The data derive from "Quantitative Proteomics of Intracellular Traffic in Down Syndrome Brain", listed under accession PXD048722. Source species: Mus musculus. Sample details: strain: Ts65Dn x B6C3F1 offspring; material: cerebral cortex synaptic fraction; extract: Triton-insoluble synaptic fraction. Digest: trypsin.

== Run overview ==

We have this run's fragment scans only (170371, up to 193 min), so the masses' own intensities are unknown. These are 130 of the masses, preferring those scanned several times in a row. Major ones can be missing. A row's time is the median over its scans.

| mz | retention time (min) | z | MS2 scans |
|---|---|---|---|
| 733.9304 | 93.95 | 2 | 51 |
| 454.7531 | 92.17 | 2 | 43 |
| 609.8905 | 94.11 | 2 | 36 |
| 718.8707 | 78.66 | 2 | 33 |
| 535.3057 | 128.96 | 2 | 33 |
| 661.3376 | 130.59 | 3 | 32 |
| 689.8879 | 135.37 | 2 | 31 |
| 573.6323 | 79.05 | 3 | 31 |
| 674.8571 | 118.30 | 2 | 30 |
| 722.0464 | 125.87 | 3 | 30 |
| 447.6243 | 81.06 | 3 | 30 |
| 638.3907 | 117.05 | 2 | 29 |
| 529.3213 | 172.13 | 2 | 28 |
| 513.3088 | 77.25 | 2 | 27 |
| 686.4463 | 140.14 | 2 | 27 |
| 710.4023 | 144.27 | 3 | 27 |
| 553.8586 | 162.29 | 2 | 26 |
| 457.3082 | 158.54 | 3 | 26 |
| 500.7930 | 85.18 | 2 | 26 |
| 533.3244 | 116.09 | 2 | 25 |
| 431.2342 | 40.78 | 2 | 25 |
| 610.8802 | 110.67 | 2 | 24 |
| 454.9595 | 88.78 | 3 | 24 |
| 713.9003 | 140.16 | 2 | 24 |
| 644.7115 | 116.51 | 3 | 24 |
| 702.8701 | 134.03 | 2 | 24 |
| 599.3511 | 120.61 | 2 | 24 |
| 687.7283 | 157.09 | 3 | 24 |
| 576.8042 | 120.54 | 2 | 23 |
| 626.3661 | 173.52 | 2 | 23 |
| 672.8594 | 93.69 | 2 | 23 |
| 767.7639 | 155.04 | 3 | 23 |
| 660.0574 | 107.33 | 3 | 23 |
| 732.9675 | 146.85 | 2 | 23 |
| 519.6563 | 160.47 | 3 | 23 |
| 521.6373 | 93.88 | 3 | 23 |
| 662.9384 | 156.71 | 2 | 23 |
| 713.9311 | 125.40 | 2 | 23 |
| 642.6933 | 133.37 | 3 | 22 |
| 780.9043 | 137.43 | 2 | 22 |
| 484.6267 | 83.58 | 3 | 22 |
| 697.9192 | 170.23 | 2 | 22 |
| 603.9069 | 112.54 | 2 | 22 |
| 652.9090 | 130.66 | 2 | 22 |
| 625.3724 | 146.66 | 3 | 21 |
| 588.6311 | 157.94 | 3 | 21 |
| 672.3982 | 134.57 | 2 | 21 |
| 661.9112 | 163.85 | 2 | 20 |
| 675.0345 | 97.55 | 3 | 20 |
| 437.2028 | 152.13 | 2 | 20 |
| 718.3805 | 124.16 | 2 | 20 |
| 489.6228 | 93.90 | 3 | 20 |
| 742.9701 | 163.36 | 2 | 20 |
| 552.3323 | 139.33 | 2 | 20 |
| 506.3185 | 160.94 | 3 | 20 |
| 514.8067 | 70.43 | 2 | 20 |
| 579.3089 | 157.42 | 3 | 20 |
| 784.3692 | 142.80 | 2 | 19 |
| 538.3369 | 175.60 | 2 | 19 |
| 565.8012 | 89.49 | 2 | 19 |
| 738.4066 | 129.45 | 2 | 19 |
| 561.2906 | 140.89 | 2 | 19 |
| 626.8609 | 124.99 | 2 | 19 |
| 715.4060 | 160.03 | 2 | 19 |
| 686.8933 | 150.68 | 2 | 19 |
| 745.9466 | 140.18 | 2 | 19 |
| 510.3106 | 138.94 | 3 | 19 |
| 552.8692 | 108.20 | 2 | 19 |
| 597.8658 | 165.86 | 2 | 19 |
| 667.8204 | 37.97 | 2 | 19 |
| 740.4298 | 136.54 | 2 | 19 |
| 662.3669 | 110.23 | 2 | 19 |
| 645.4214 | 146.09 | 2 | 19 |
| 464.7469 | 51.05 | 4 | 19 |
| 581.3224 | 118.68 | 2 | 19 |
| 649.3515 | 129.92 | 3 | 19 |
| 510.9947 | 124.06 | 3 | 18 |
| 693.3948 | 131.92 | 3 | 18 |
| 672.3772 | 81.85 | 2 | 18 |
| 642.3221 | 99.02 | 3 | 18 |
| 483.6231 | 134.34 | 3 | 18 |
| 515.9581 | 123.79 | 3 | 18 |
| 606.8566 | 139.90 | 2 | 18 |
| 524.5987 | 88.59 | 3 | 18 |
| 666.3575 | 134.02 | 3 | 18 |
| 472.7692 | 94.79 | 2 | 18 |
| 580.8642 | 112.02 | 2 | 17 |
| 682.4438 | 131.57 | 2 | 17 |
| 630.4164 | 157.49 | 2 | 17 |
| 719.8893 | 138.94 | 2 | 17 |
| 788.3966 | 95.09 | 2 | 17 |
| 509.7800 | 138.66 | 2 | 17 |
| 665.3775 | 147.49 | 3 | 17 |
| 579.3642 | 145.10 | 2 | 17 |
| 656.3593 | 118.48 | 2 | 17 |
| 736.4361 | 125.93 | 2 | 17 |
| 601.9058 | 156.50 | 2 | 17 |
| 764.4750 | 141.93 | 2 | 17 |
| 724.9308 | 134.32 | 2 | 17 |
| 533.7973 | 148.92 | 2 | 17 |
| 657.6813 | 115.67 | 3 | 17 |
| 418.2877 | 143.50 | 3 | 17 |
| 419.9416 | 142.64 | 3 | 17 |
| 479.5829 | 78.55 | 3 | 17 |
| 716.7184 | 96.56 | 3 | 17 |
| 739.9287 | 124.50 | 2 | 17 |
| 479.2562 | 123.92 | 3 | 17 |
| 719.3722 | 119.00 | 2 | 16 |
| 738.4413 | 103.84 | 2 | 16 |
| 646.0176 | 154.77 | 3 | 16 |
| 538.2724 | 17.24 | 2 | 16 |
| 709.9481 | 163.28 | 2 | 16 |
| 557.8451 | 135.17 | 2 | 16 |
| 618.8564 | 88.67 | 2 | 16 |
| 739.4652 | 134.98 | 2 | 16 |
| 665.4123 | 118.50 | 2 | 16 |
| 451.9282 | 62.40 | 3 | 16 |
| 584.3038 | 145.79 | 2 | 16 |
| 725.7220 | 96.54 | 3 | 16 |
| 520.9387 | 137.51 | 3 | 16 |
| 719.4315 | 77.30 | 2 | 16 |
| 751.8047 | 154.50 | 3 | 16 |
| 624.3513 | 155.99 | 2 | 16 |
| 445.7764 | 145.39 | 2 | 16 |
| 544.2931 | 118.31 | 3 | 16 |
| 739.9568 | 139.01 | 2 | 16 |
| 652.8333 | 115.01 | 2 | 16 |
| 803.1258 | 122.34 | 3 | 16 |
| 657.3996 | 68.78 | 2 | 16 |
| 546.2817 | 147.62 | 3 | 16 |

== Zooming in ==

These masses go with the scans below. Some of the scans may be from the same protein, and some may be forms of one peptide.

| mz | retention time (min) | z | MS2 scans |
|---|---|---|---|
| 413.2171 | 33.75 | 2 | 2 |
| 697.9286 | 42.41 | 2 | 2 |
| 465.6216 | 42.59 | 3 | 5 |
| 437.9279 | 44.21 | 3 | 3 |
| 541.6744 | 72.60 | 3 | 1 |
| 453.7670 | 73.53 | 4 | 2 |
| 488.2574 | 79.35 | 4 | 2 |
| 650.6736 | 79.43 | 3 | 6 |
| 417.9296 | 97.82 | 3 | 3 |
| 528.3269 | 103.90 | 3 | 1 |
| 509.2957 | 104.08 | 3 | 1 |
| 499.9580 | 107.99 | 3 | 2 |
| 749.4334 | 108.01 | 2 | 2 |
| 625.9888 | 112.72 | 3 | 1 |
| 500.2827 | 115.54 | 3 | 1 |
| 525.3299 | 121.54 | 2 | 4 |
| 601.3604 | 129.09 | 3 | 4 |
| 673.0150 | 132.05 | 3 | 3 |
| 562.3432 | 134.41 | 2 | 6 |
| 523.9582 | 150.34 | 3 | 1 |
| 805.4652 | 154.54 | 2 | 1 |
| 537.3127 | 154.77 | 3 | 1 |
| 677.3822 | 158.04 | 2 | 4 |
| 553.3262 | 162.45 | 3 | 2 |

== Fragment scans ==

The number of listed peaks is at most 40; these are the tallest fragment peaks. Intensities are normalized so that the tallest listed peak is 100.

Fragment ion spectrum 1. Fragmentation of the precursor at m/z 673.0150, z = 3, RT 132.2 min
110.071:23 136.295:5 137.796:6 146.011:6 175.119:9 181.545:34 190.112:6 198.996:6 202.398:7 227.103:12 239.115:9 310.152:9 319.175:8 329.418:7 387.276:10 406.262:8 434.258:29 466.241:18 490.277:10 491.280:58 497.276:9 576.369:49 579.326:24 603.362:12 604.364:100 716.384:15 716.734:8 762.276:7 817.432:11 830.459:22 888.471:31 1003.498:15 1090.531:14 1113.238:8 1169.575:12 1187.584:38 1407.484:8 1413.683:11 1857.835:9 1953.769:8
Candidate: [TMTpro]-EGLPEPSDATHLFSGR
ID confidence: 99%
Source protein: Disintegrin and metalloproteinase domain-containing protein 11 (Adam11, Q9R1V4)
Assigned peaks:
110.071: imm H
175.119: y1+
227.103: int(PE)
239.115: int(TH)
310.152: int(ATH)
319.175: y3+
406.262: a1+
434.258: b1+
466.241: y4+
491.280: b2+
576.369: a3+
579.326: y5+
604.364: b3+
716.384: y6+
817.432: y7+
830.459: b5+
888.471: y8+
1003.498: y9+
1090.531: y10+
1169.575: y11-H2O+
1187.584: y11+
1413.683: y13+

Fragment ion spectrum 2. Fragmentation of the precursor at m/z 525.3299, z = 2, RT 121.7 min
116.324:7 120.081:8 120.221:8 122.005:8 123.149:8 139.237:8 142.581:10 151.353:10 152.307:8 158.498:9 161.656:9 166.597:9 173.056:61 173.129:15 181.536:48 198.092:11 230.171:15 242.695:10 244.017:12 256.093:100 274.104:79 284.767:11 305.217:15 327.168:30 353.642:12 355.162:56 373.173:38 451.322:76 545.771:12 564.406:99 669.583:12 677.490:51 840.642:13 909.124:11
Candidate: GDTVLLK[TMTpro]
ID confidence: 98%
Source protein: Transitional endoplasmic reticulum ATPase (Vcp, Q01853) (or a close relative)
Assigned peaks:
173.056: b2+
256.093: b3-H2O+
274.104: b3+
305.217: tag ion
355.162: b4-H2O+
373.173: b4+
451.322: y1+
564.406: y2+
677.490: y3+

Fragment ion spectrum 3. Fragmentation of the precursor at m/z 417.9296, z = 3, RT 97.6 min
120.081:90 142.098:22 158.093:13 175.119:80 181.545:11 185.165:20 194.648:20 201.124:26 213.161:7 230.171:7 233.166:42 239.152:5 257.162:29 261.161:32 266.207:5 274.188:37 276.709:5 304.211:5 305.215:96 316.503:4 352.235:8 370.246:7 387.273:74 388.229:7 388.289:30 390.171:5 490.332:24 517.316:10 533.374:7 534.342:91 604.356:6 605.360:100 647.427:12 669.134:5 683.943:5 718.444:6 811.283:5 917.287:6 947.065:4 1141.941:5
Candidate: K[TMTpro]GDIFLVR
ID confidence: 80%
Other possibilities: [TMTpro]-KGDIFLVR, probability 15%
Too few site-determining ions to place the modification firmly.
Source protein: Transitional endoplasmic reticulum ATPase (Vcp, Q01853)
Assigned peaks (top candidate):
120.081: imm F
158.093: y1-NH3+
175.119: y1+
185.165: int(LV-CO)
213.161: int(LV)
233.166: int(IF-CO)
257.162: y2-NH3+
261.161: int(IF)
274.188: y2+
305.215: tag ion
370.246: y3-NH3+
387.273: y3+
490.332: b2+
517.316: y4-NH3+
534.342: y4+
605.360: b3+
647.427: y5+
718.444: b4+

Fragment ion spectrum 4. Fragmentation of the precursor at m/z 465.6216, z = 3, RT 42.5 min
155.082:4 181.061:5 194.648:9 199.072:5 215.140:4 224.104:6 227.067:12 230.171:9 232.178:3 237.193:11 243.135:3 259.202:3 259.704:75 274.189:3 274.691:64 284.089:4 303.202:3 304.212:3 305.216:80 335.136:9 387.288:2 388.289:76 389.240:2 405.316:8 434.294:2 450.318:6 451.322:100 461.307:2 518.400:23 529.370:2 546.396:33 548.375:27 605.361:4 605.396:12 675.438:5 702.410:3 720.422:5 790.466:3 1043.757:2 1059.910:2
Candidate: [TMTpro]-SLLGDGPK[TMTpro]
ID confidence: 55%
Other possibilities: [TMTpro]-SLLGDPGK[TMTpro], probability 20%
The order of two neighbouring residues is in doubt.
Assigned peaks (top candidate):
274.691: y2++
303.202: y3++
305.216: tag ion
434.294: y1-NH3+
451.322: y1+
548.375: y2+
605.396: y3+
675.438: b4+
702.410: y4-H2O+
720.422: y4+
790.466: b5+

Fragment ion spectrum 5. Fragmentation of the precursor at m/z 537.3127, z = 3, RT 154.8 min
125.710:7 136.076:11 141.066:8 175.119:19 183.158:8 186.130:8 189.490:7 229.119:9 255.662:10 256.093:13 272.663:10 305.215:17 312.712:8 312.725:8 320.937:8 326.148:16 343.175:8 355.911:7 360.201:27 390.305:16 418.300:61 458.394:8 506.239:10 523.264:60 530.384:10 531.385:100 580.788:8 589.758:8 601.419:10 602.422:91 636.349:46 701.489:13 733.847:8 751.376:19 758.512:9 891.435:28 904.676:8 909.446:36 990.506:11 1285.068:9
Candidate: [TMTpro]-LLAVGTDLYGQR
ID confidence: 99%
Source protein: Glucose-fructose oxidoreductase domain-containing protein 1 (Gfod1, Q3UHD2)
Assigned peaks:
136.076: imm Y
175.119: y1+
229.119: int(DL)
305.215: tag ion
343.175: y3-NH3+
360.201: y3+
390.305: a1+
418.300: b1+
506.239: y4-NH3+
523.264: y4+
531.385: b2+
602.422: b3+
636.349: y5+
701.489: b4+
751.376: y6+
758.512: b5+
891.435: y8-H2O+
909.446: y8+
990.506: y9-H2O+

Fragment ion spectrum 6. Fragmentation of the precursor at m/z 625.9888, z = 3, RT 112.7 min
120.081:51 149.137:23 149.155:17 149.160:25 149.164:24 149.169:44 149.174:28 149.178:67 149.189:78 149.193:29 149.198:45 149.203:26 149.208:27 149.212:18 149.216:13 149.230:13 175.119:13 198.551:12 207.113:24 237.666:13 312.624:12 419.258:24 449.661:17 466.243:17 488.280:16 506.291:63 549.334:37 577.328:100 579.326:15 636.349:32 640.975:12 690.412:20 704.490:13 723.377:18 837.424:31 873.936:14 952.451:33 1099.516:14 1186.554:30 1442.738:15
Candidate: [TMTpro]-NSAISFDNSGIQYR
ID confidence: 99%
Source protein: Gamma-aminobutyric acid receptor subunit beta-3 (Gabrb3, P63080)
Assigned peaks:
120.081: imm F
175.119: y1+
419.258: b1+
466.243: y3+
488.280: b2-H2O+
506.291: b2+
549.334: a3+
577.328: b3+
579.326: y4+
636.349: y5+
690.412: b4+
723.377: y6+
837.424: y7+
952.451: y8+
1099.516: y9+
1186.554: y10+

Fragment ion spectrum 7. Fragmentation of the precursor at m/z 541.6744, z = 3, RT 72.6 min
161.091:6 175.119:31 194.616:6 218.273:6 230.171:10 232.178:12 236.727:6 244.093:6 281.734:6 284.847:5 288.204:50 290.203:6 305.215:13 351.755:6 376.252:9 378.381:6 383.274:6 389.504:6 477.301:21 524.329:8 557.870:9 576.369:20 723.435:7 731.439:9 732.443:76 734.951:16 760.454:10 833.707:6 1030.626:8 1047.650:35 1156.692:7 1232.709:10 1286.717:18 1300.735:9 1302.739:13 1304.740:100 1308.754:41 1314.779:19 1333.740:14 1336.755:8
Candidate: [TMTpro]-ATVPK[TMTpro]TEIR
ID confidence: 98%
Source protein: Small ribosomal subunit protein eS24 (Rps24, P62849)
Assigned peaks:
175.119: y1+
288.204: y2+
305.215: tag ion
376.252: b1+
477.301: b2+
524.329: y6++
576.369: b3+
760.454: int(PK[TMTpro]TE)
1030.626: y6-NH3+
1047.650: y6+

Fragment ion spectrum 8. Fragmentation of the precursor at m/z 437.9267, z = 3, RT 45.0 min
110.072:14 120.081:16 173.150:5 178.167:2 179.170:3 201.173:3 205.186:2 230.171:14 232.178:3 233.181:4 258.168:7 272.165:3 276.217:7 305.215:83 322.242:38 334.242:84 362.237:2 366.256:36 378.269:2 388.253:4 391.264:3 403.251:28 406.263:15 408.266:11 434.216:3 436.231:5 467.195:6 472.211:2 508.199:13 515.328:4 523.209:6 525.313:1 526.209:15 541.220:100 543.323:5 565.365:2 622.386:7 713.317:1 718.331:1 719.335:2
Candidate: [TMTpro]-THFGGGK[TMTpro]
ID confidence: 90%
Source protein: Small ribosomal subunit protein eS24 (Rps24, P62849)
Assigned peaks:
110.072: imm H
120.081: imm F
272.165: b2++
305.215: tag ion
378.269: a1+
406.263: b1+
515.328: a2+
525.313: b2-H2O+
543.323: b2+
565.365: y3+
622.386: y4+

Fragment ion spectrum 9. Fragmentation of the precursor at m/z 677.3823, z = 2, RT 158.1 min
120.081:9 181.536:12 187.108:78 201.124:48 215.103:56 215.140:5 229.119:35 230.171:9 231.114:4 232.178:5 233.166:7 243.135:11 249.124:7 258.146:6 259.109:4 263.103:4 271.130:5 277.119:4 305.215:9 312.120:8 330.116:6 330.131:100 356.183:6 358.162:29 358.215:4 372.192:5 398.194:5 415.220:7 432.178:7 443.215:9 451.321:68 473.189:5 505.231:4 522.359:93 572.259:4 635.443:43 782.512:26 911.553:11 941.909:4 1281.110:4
Candidate: DVDLEFLAK[TMTpro]
ID confidence: 99%
Source protein: Transitional endoplasmic reticulum ATPase (Vcp, Q01853)
Assigned peaks:
120.081: imm F
187.108: a2+
201.124: int(DL-CO)
215.103: b2+
215.140: int(LE-CO)
229.119: int(DL)
243.135: int(LE)
249.124: int(EF-CO)
259.109: int(EF-H2O)
277.119: int(EF)
305.215: tag ion
312.120: b3-H2O+
330.131: b3+
358.162: int(DLE)
415.220: a4+
443.215: b4+
451.321: y1+
505.231: int(DLEF)
522.359: y2+
572.259: b5+
635.443: y3+
782.512: y4+
911.553: y5+

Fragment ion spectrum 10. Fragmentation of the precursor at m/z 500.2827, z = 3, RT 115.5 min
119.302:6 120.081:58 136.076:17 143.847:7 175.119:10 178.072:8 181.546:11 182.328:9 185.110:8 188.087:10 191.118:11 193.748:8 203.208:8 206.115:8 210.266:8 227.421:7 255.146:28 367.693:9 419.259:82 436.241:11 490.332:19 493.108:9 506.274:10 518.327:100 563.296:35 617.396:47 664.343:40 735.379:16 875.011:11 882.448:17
Candidate: [TMTpro]-NVVFATGAYPR
ID confidence: 99%
Source protein: Gamma-aminobutyric acid receptor subunit beta-3 (Gabrb3, P63080)
Assigned peaks:
120.081: imm F
136.076: imm Y
175.119: y1+
255.146: y2-NH3+
419.259: b1+
490.332: a2+
506.274: y4+
518.327: b2+
563.296: y5+
617.396: b3+
664.343: y6+
735.379: y7+
882.448: y8+

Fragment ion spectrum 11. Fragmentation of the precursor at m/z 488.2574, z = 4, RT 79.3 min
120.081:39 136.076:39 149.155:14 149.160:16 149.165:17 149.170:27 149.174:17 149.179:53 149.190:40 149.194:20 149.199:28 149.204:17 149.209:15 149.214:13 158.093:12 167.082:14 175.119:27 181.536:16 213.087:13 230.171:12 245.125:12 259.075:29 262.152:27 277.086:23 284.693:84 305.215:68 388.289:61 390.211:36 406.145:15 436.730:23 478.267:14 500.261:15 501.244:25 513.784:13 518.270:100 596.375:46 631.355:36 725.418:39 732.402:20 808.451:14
Candidate: K[TMTpro]YEM[Oxidation]FAQTLQQSR
ID confidence: 95%
Other possibilities: [TMTpro]-KYEM[Oxidation]FAQTLQQSR, probability 5%
Too few site-determining ions to place the modification firmly.
Source protein: Transitional endoplasmic reticulum ATPase (Vcp, Q01853)
Assigned peaks (top candidate):
120.081: imm F
136.076: imm Y
158.093: y1-NH3+
175.119: y1+
245.125: y2-NH3+
259.075: int(EM[Oxidation]-H2O)
262.152: y2+
277.086: int(EM[Oxidation])
305.215: tag ion
390.211: y3+
436.730: b4++
500.261: y4-H2O+
501.244: y4-NH3+
518.270: y4+
596.375: b2+
631.355: y5+
725.418: b3+
732.402: y6+
808.451: b4-CH4SO+

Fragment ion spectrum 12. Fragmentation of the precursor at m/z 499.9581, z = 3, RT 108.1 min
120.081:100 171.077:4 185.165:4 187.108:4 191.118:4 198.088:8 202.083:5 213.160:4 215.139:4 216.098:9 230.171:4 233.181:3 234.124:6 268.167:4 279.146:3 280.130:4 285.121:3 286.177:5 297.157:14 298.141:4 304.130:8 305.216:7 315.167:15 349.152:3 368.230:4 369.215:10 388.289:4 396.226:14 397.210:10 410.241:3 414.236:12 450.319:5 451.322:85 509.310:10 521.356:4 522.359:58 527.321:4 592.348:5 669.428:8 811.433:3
Candidate: QSVVLTSNFAK[TMTpro]
ID confidence: 99%
Source protein: Disintegrin and metalloproteinase domain-containing protein 11 (Adam11, Q9R1V4)
Assigned peaks:
120.081: imm F
185.165: int(VL-CO)
187.108: int(SV)
198.088: b2-H2O+
202.083: int(SN)
213.160: int(VL)
215.139: int(LT)
216.098: b2+
268.167: int(SVV-H2O)
286.177: int(SVV)
297.157: b3-H2O+
298.141: b3-NH3+
305.216: tag ion
315.167: b3+
349.152: int(SNF)
396.226: b4-H2O+
397.210: b4-NH3+
414.236: b4+
451.322: y1+
509.310: b5-H2O+
522.359: y2+
527.321: b5+
669.428: y3+
811.433: b8-H2O+

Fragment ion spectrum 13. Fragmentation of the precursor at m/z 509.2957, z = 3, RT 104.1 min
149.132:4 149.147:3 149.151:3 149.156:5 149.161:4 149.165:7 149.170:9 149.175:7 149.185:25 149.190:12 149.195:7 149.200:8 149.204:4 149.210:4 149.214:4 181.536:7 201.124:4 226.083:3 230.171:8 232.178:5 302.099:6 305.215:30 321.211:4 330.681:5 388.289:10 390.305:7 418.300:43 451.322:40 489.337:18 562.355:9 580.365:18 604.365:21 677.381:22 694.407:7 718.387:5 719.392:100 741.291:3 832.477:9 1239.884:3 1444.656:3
Candidate: [TMTpro]-LADDLNEK[TMTpro]
ID confidence: 99%
Source protein: Myocardin-related transcription factor A (Mrtfa, Q8K4J6) (or a close relative)
Assigned peaks:
302.099: int(ADD)
305.215: tag ion
390.305: a1+
418.300: b1+
451.322: y1+
489.337: b2+
562.355: y2-H2O+
580.365: y2+
604.365: b3+
677.381: y3-NH3+
694.407: y3+
719.392: b4+
832.477: b5+

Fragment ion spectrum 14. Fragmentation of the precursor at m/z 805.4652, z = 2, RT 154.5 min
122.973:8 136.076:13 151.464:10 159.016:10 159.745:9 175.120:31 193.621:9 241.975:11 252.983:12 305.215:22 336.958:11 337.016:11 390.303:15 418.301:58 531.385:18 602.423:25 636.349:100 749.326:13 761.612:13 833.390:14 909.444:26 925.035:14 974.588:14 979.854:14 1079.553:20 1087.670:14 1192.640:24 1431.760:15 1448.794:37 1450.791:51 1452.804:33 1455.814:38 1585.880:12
The same neutral mass as scan 5, at another charge and at about the same time. The peaks in common include scan 5's b1+, b2+, b3+, y1+, y5+ and y8+.
Candidate: [TMTpro]-LLAVGTDLYGQR
ID confidence: 99%
Source protein: Glucose-fructose oxidoreductase domain-containing protein 1 (Gfod1, Q3UHD2)
Assigned peaks:
136.076: imm Y
175.120: y1+
305.215: tag ion
390.303: a1+
418.301: b1+
531.385: b2+
602.423: b3+
636.349: y5+
909.444: y8+
974.588: b7+
1079.553: y10+
1087.670: b8+
1192.640: y11+

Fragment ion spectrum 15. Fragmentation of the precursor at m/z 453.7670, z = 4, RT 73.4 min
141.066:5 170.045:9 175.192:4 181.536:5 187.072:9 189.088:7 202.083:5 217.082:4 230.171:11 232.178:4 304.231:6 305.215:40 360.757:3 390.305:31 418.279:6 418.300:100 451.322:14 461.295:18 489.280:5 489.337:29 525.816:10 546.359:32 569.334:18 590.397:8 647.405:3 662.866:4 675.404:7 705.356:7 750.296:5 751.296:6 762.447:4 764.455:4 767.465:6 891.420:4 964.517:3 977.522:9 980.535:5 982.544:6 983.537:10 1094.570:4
Candidate: [TMTpro]-LAGESESNLRK[TMTpro]
ID confidence: 99%
Source protein: Transitional endoplasmic reticulum ATPase (Vcp, Q01853)
Assigned peaks:
187.072: int(GE)
189.088: int(ES-CO)
202.083: int(SN)
217.082: int(ES)
305.215: tag ion
360.757: y3++
390.305: a1+
418.300: b1+
451.322: y1+
461.295: y5++
489.337: b2+
525.816: y6++
546.359: b3+
569.334: y7++
590.397: y2-NH3+
647.405: a4+
675.404: b4+

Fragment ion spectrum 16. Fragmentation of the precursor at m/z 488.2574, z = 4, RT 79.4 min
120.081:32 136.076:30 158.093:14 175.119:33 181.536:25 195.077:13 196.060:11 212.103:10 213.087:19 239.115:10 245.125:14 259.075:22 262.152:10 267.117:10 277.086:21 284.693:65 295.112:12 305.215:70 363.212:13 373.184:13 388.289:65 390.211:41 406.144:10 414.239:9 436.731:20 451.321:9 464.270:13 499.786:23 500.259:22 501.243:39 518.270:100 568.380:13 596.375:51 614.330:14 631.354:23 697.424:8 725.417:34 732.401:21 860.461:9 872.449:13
Same precursor as scan 11 and at about the same time. Recurring here: scan 11's b3+, b4++, y1+, y2+, y3+, y4+, y5+ and y6+.
Candidate: K[TMTpro]YEM[Oxidation]FAQTLQQSR
ID confidence: 80%
Other possibilities: [TMTpro]-KYEM[Oxidation]FAQTLQQSR, probability 20%
Too few site-determining ions to place the modification firmly.
Source protein: Transitional endoplasmic reticulum ATPase (Vcp, Q01853)
Assigned peaks (top candidate):
120.081: imm F
136.076: imm Y
158.093: y1-NH3+
175.119: y1+
245.125: y2-NH3+
259.075: int(EM[Oxidation]-H2O)
262.152: y2+
267.117: int(M[Oxidation]F-CO)
277.086: int(EM[Oxidation])
295.112: int(M[Oxidation]F)
305.215: tag ion
363.212: b3++
373.184: y3-NH3+
390.211: y3+
414.239: int(AQTL)
436.731: b4++
500.259: y4-H2O+
501.243: y4-NH3+
518.270: y4+
568.380: a2+
596.375: b2+
614.330: y5-NH3+
631.354: y5+
697.424: a3+
725.417: b3+
732.401: y6+
860.461: y7+
872.449: b4+

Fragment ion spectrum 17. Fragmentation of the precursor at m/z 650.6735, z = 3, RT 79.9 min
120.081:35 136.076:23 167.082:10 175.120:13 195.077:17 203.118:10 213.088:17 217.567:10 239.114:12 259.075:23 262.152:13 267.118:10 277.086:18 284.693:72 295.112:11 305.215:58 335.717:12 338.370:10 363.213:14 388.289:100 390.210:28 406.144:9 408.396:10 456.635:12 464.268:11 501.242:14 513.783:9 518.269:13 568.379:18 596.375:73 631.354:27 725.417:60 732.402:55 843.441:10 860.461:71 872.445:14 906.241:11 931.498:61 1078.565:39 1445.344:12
Same neutral mass as scan 11, at another charge. The peaks in common include that scan's b2+, b3+, y1+, y2+, y3+, y4+, y5+ and y6+.
Candidate: K[TMTpro]YEM[Oxidation]FAQTLQQSR
ID confidence: 95%
Other possibilities: [TMTpro]-KYEM[Oxidation]FAQTLQQSR, probability 5%
Too few site-determining ions to place the modification firmly.
Source protein: Transitional endoplasmic reticulum ATPase (Vcp, Q01853)
Assigned peaks (top candidate):
120.081: imm F
136.076: imm Y
175.120: y1+
259.075: int(EM[Oxidation]-H2O)
262.152: y2+
267.118: int(M[Oxidation]F-CO)
277.086: int(EM[Oxidation])
295.112: int(M[Oxidation]F)
305.215: tag ion
363.213: b3++
390.210: y3+
501.242: y4-NH3+
518.269: y4+
568.379: a2+
596.375: b2+
631.354: y5+
725.417: b3+
732.402: y6+
843.441: y7-NH3+
860.461: y7+
872.445: b4+
931.498: y8+
1078.565: y9+

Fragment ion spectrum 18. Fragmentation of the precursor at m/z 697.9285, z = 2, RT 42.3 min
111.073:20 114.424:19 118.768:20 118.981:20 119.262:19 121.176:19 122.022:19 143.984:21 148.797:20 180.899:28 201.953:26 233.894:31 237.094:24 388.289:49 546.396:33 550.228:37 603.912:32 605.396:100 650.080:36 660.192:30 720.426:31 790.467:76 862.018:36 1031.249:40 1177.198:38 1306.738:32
Candidate: [TMTpro]-SLLGDPGK[TMTpro]
ID confidence: 90%
Source protein: Forkhead box protein H1 (Foxh1, O88621)
Assigned peaks:
605.396: y3+
720.426: y4+
790.467: b5+

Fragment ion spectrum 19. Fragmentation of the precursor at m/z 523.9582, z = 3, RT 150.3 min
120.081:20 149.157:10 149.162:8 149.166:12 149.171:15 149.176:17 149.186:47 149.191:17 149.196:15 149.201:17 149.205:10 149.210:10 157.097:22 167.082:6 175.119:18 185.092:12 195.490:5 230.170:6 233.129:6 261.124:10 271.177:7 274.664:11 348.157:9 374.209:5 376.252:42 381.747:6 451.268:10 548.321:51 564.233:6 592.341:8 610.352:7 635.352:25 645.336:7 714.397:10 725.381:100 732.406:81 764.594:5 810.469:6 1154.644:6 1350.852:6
Candidate: [TMTpro]-AFSDIPSPYLR
ID confidence: 99%
Source protein: Glucose-fructose oxidoreductase domain-containing protein 1 (Gfod1, Q3UHD2)
Assigned peaks:
120.081: imm F
157.097: int(PS-CO)
167.082: int(PS-H2O)
175.119: y1+
185.092: int(PS)
233.129: int(PY-CO)
261.124: int(PY)
271.177: y2-NH3+
274.664: y4++
348.157: int(SPY)
374.209: int(PYL)
376.252: b1+
451.268: y3+
548.321: y4+
592.341: b3-H2O+
610.352: b3+
635.352: y5+
714.397: y6-H2O+
725.381: b4+
732.406: y6+

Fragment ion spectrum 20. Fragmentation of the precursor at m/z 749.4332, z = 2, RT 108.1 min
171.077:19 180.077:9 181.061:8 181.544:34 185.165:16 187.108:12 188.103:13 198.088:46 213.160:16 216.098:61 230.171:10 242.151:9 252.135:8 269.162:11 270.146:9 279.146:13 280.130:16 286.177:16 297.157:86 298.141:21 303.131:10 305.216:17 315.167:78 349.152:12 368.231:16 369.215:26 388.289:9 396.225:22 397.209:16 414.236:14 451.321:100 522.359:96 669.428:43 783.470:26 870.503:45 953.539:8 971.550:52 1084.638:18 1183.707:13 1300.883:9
Same neutral mass as scan 12, in a different charge state and at about the same time. The peaks in common include that scan's b2+, b3+, b4+, y1+, y2+ and y3+.
Candidate: QSVVLTSNFAK[TMTpro]
ID confidence: 99%
Source protein: Disintegrin and metalloproteinase domain-containing protein 11 (Adam11, Q9R1V4)
Assigned peaks:
185.165: int(VL-CO)
187.108: int(SV)
188.103: a2+
198.088: b2-H2O+
213.160: int(VL)
216.098: b2+
286.177: int(SVV)
297.157: b3-H2O+
298.141: b3-NH3+
303.131: int(TSN)
305.216: tag ion
315.167: b3+
349.152: int(SNF)
396.225: b4-H2O+
397.209: b4-NH3+
414.236: b4+
451.321: y1+
522.359: y2+
669.428: y3+
783.470: y4+
870.503: y5+
953.539: y6-H2O+
971.550: y6+
1084.638: y7+
1183.707: y8+

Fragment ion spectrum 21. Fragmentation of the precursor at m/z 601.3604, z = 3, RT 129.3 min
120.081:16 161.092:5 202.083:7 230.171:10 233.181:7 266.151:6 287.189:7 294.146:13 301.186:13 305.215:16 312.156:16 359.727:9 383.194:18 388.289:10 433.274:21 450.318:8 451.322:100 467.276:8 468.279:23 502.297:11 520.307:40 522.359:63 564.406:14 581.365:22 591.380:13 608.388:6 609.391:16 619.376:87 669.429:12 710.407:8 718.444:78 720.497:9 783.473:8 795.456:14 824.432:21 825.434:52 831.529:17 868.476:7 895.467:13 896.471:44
Relative to scan 12, the neutral mass is about 304.21 Da heavier. The peaks in common include scan 12's y1+, y2+ and y3+. Shifted by that mass: that scan's b2+ to 520.307, b3+ to 619.376, b4+ to 718.444, b5+ to 831.529.
Candidate: [TMTpro]-QSVVLTSNFAK[TMTpro]
ID confidence: 99%
Source protein: Disintegrin and metalloproteinase domain-containing protein 11 (Adam11, Q9R1V4)
Assigned peaks:
120.081: imm F
202.083: int(SN)
305.215: tag ion
433.274: b1+
451.322: y1+
502.297: b2-H2O+
520.307: b2+
522.359: y2+
591.380: a3+
619.376: b3+
669.429: y3+
718.444: b4+
783.473: y4+
831.529: b5+

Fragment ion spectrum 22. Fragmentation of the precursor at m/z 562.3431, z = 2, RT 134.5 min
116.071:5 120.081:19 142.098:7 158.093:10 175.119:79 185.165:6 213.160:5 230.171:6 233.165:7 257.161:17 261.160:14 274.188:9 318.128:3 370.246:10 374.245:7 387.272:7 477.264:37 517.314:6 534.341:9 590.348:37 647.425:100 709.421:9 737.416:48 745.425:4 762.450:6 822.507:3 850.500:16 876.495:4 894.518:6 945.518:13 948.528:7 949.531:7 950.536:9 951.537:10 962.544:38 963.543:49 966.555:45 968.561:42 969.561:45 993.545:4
Candidate: [TMTpro]-GDIFLVR
ID confidence: 99%
Source protein: Transitional endoplasmic reticulum ATPase (Vcp, Q01853)
Assigned peaks:
120.081: imm F
158.093: y1-NH3+
175.119: y1+
185.165: int(LV-CO)
213.160: int(LV)
233.165: int(IF-CO)
257.161: y2-NH3+
261.160: int(IF)
274.188: y2+
370.246: y3-NH3+
374.245: int(IFL)
387.272: y3+
477.264: b2+
517.314: y4-NH3+
534.341: y4+
590.348: b3+
647.425: y5+
709.421: a4+
737.416: b4+
745.425: y6-NH3+
762.450: y6+
822.507: a5+
850.500: b5+

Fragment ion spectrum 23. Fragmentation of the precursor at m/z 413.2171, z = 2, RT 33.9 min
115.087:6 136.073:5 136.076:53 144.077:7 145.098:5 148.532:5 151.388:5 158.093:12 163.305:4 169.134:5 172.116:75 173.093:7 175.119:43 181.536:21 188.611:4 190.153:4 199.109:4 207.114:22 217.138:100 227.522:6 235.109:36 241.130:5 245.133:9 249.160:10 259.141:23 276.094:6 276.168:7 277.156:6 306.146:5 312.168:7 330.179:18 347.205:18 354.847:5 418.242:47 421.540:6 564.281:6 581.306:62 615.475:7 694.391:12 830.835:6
Candidate: no reliable match

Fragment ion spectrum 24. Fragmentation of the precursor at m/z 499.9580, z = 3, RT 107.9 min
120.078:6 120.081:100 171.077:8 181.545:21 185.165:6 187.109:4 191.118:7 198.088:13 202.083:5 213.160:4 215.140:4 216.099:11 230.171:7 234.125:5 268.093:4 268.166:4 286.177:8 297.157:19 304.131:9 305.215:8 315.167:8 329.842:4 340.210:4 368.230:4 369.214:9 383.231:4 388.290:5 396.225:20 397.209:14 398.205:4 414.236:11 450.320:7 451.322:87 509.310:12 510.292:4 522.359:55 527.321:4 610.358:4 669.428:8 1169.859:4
Same precursor as scan 12 and at about the same time. Recurring here: scan 12's b2+, b3+, b4+, b5+, y1+, y2+ and y3+.
Candidate: QSVVLTSNFAK[TMTpro]
ID confidence: 99%
Source protein: Disintegrin and metalloproteinase domain-containing protein 11 (Adam11, Q9R1V4)
Assigned peaks:
120.081: imm F
185.165: int(VL-CO)
187.109: int(SV)
198.088: b2-H2O+
202.083: int(SN)
213.160: int(VL)
215.140: int(LT)
216.099: b2+
268.166: int(SVV-H2O)
286.177: int(SVV)
297.157: b3-H2O+
305.215: tag ion
315.167: b3+
396.225: b4-H2O+
397.209: b4-NH3+
414.236: b4+
451.322: y1+
509.310: b5-H2O+
510.292: b5-NH3+
522.359: y2+
527.321: b5+
610.358: b6-H2O+
669.428: y3+

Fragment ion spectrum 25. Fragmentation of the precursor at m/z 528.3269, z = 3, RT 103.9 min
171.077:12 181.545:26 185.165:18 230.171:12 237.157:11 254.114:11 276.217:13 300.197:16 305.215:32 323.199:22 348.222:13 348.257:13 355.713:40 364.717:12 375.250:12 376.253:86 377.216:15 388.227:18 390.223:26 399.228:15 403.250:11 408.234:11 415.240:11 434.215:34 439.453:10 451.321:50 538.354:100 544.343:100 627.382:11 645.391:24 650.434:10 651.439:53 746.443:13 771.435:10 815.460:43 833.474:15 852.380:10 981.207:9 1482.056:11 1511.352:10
Candidate: [TMTpro]-APATTSVLSK[TMTpro]
ID confidence: 99%
Source protein: Myocardin-related transcription factor A (Mrtfa, Q8K4J6)
Assigned peaks:
305.215: tag ion
348.257: a1+
376.253: b1+
403.250: y9+++
451.321: y1+
538.354: y2+
544.343: b3+
627.382: b4-H2O+
645.391: b4+
651.439: y3+
746.443: b5+
815.460: b6-H2O+
833.474: b6+

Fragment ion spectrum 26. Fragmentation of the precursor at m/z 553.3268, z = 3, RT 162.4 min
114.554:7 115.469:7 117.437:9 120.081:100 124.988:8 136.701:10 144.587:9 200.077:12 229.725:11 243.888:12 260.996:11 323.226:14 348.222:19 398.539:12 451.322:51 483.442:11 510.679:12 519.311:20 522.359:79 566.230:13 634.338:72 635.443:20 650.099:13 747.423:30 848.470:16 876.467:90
Relative to scan 9, the neutral mass is about 304.21 Da heavier. Recurring here: scan 9's y1+, y2+ and y3+. Moved by the same mass: that scan's b2+ to 519.311, b3+ to 634.338, b4+ to 747.423, b5+ to 876.467.
Candidate: [TMTpro]-DVDLEFLAK[TMTpro]
ID confidence: 99%
Source protein: Transitional endoplasmic reticulum ATPase (Vcp, Q01853)
Assigned peaks:
120.081: imm F
451.322: y1+
519.311: b2+
522.359: y2+
634.338: b3+
635.443: y3+
747.423: b4+
848.470: a5+
876.467: b5+

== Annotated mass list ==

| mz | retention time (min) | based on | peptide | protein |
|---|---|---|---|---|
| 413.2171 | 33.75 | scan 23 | no label | - |
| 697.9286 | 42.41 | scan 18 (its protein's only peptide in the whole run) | [TMTpro]-SLLGDPGK[TMTpro] | Foxh1 (rests on one peptide) |
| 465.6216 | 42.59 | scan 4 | [TMTpro]-SLLGDGPK[TMTpro] (uncertain) | - |
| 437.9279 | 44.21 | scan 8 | [TMTpro]-THFGGGK[TMTpro] | Rps24 |
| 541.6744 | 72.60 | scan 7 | [TMTpro]-ATVPK[TMTpro]TEIR | Rps24 |
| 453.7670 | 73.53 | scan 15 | [TMTpro]-LAGESESNLRK[TMTpro] | Vcp |
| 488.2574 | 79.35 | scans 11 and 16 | K[TMTpro]YEM[Oxidation]FAQTLQQSR (site uncertain) | Vcp |
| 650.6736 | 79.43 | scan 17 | K[TMTpro]YEM[Oxidation]FAQTLQQSR (site uncertain) | Vcp |
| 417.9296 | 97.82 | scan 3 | K[TMTpro]GDIFLVR (site uncertain) | Vcp |
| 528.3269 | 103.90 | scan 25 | [TMTpro]-APATTSVLSK[TMTpro] | Mrtfa |
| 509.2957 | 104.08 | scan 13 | [TMTpro]-LADDLNEK[TMTpro] | Mrtfa (or a close relative) |
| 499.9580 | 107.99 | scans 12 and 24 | QSVVLTSNFAK[TMTpro] | Adam11 |
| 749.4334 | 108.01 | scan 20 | QSVVLTSNFAK[TMTpro] | Adam11 |
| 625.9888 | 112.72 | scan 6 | [TMTpro]-NSAISFDNSGIQYR | Gabrb3 |
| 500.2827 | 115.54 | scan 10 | [TMTpro]-NVVFATGAYPR | Gabrb3 |
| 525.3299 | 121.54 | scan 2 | GDTVLLK[TMTpro] | Vcp (or a close relative) |
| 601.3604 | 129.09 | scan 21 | [TMTpro]-QSVVLTSNFAK[TMTpro] | Adam11 |
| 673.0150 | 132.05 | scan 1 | [TMTpro]-EGLPEPSDATHLFSGR | Adam11 |
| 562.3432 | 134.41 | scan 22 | [TMTpro]-GDIFLVR | Vcp |
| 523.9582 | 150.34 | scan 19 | [TMTpro]-AFSDIPSPYLR | Gfod1 |
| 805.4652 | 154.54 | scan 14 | [TMTpro]-LLAVGTDLYGQR | Gfod1 |
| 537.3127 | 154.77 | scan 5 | [TMTpro]-LLAVGTDLYGQR | Gfod1 |
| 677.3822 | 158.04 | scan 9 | DVDLEFLAK[TMTpro] | Vcp |
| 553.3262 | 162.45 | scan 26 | [TMTpro]-DVDLEFLAK[TMTpro] | Vcp |

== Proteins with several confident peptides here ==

- Scans 1, 12, 20, 21 and 24: 2 peptides of Disintegrin and metalloproteinase domain-containing protein 11 (Adam11, Q9R1V4). These scans cover residues 261-271 and 322-337 of its 773 residues.
- Scans 2, 3, 9, 11, 15, 16, 17, 22 and 26: 6 peptides of Transitional endoplasmic reticulum ATPase (Vcp, Q01853). These scans cover residues 54-60, 148-155, 278-288, 669-677 and 754-766 of its 806 residues. 1 of the peptides could also come from a close relative.
- Scans 5, 14 and 19: 2 peptides of Glucose-fructose oxidoreductase domain-containing protein 1 (Gfod1, Q3UHD2). These scans cover residues 258-269 and 294-304 of its 390 residues.
- Scans 6 and 10: 2 peptides of Gamma-aminobutyric acid receptor subunit beta-3 (Gabrb3, P63080). These scans cover residues 222-232 and 390-403 of its 473 residues.
- Scans 7 and 8: 2 peptides of Small ribosomal subunit protein eS24 (Rps24, P62849). These scans cover residues 33-41 and 62-68 of its 133 residues.
- Scans 13 and 25: 2 peptides of Myocardin-related transcription factor A (Mrtfa, Q8K4J6). These scans cover residues 101-108 and 431-440 of its 964 residues. 1 of the peptides could also come from a close relative.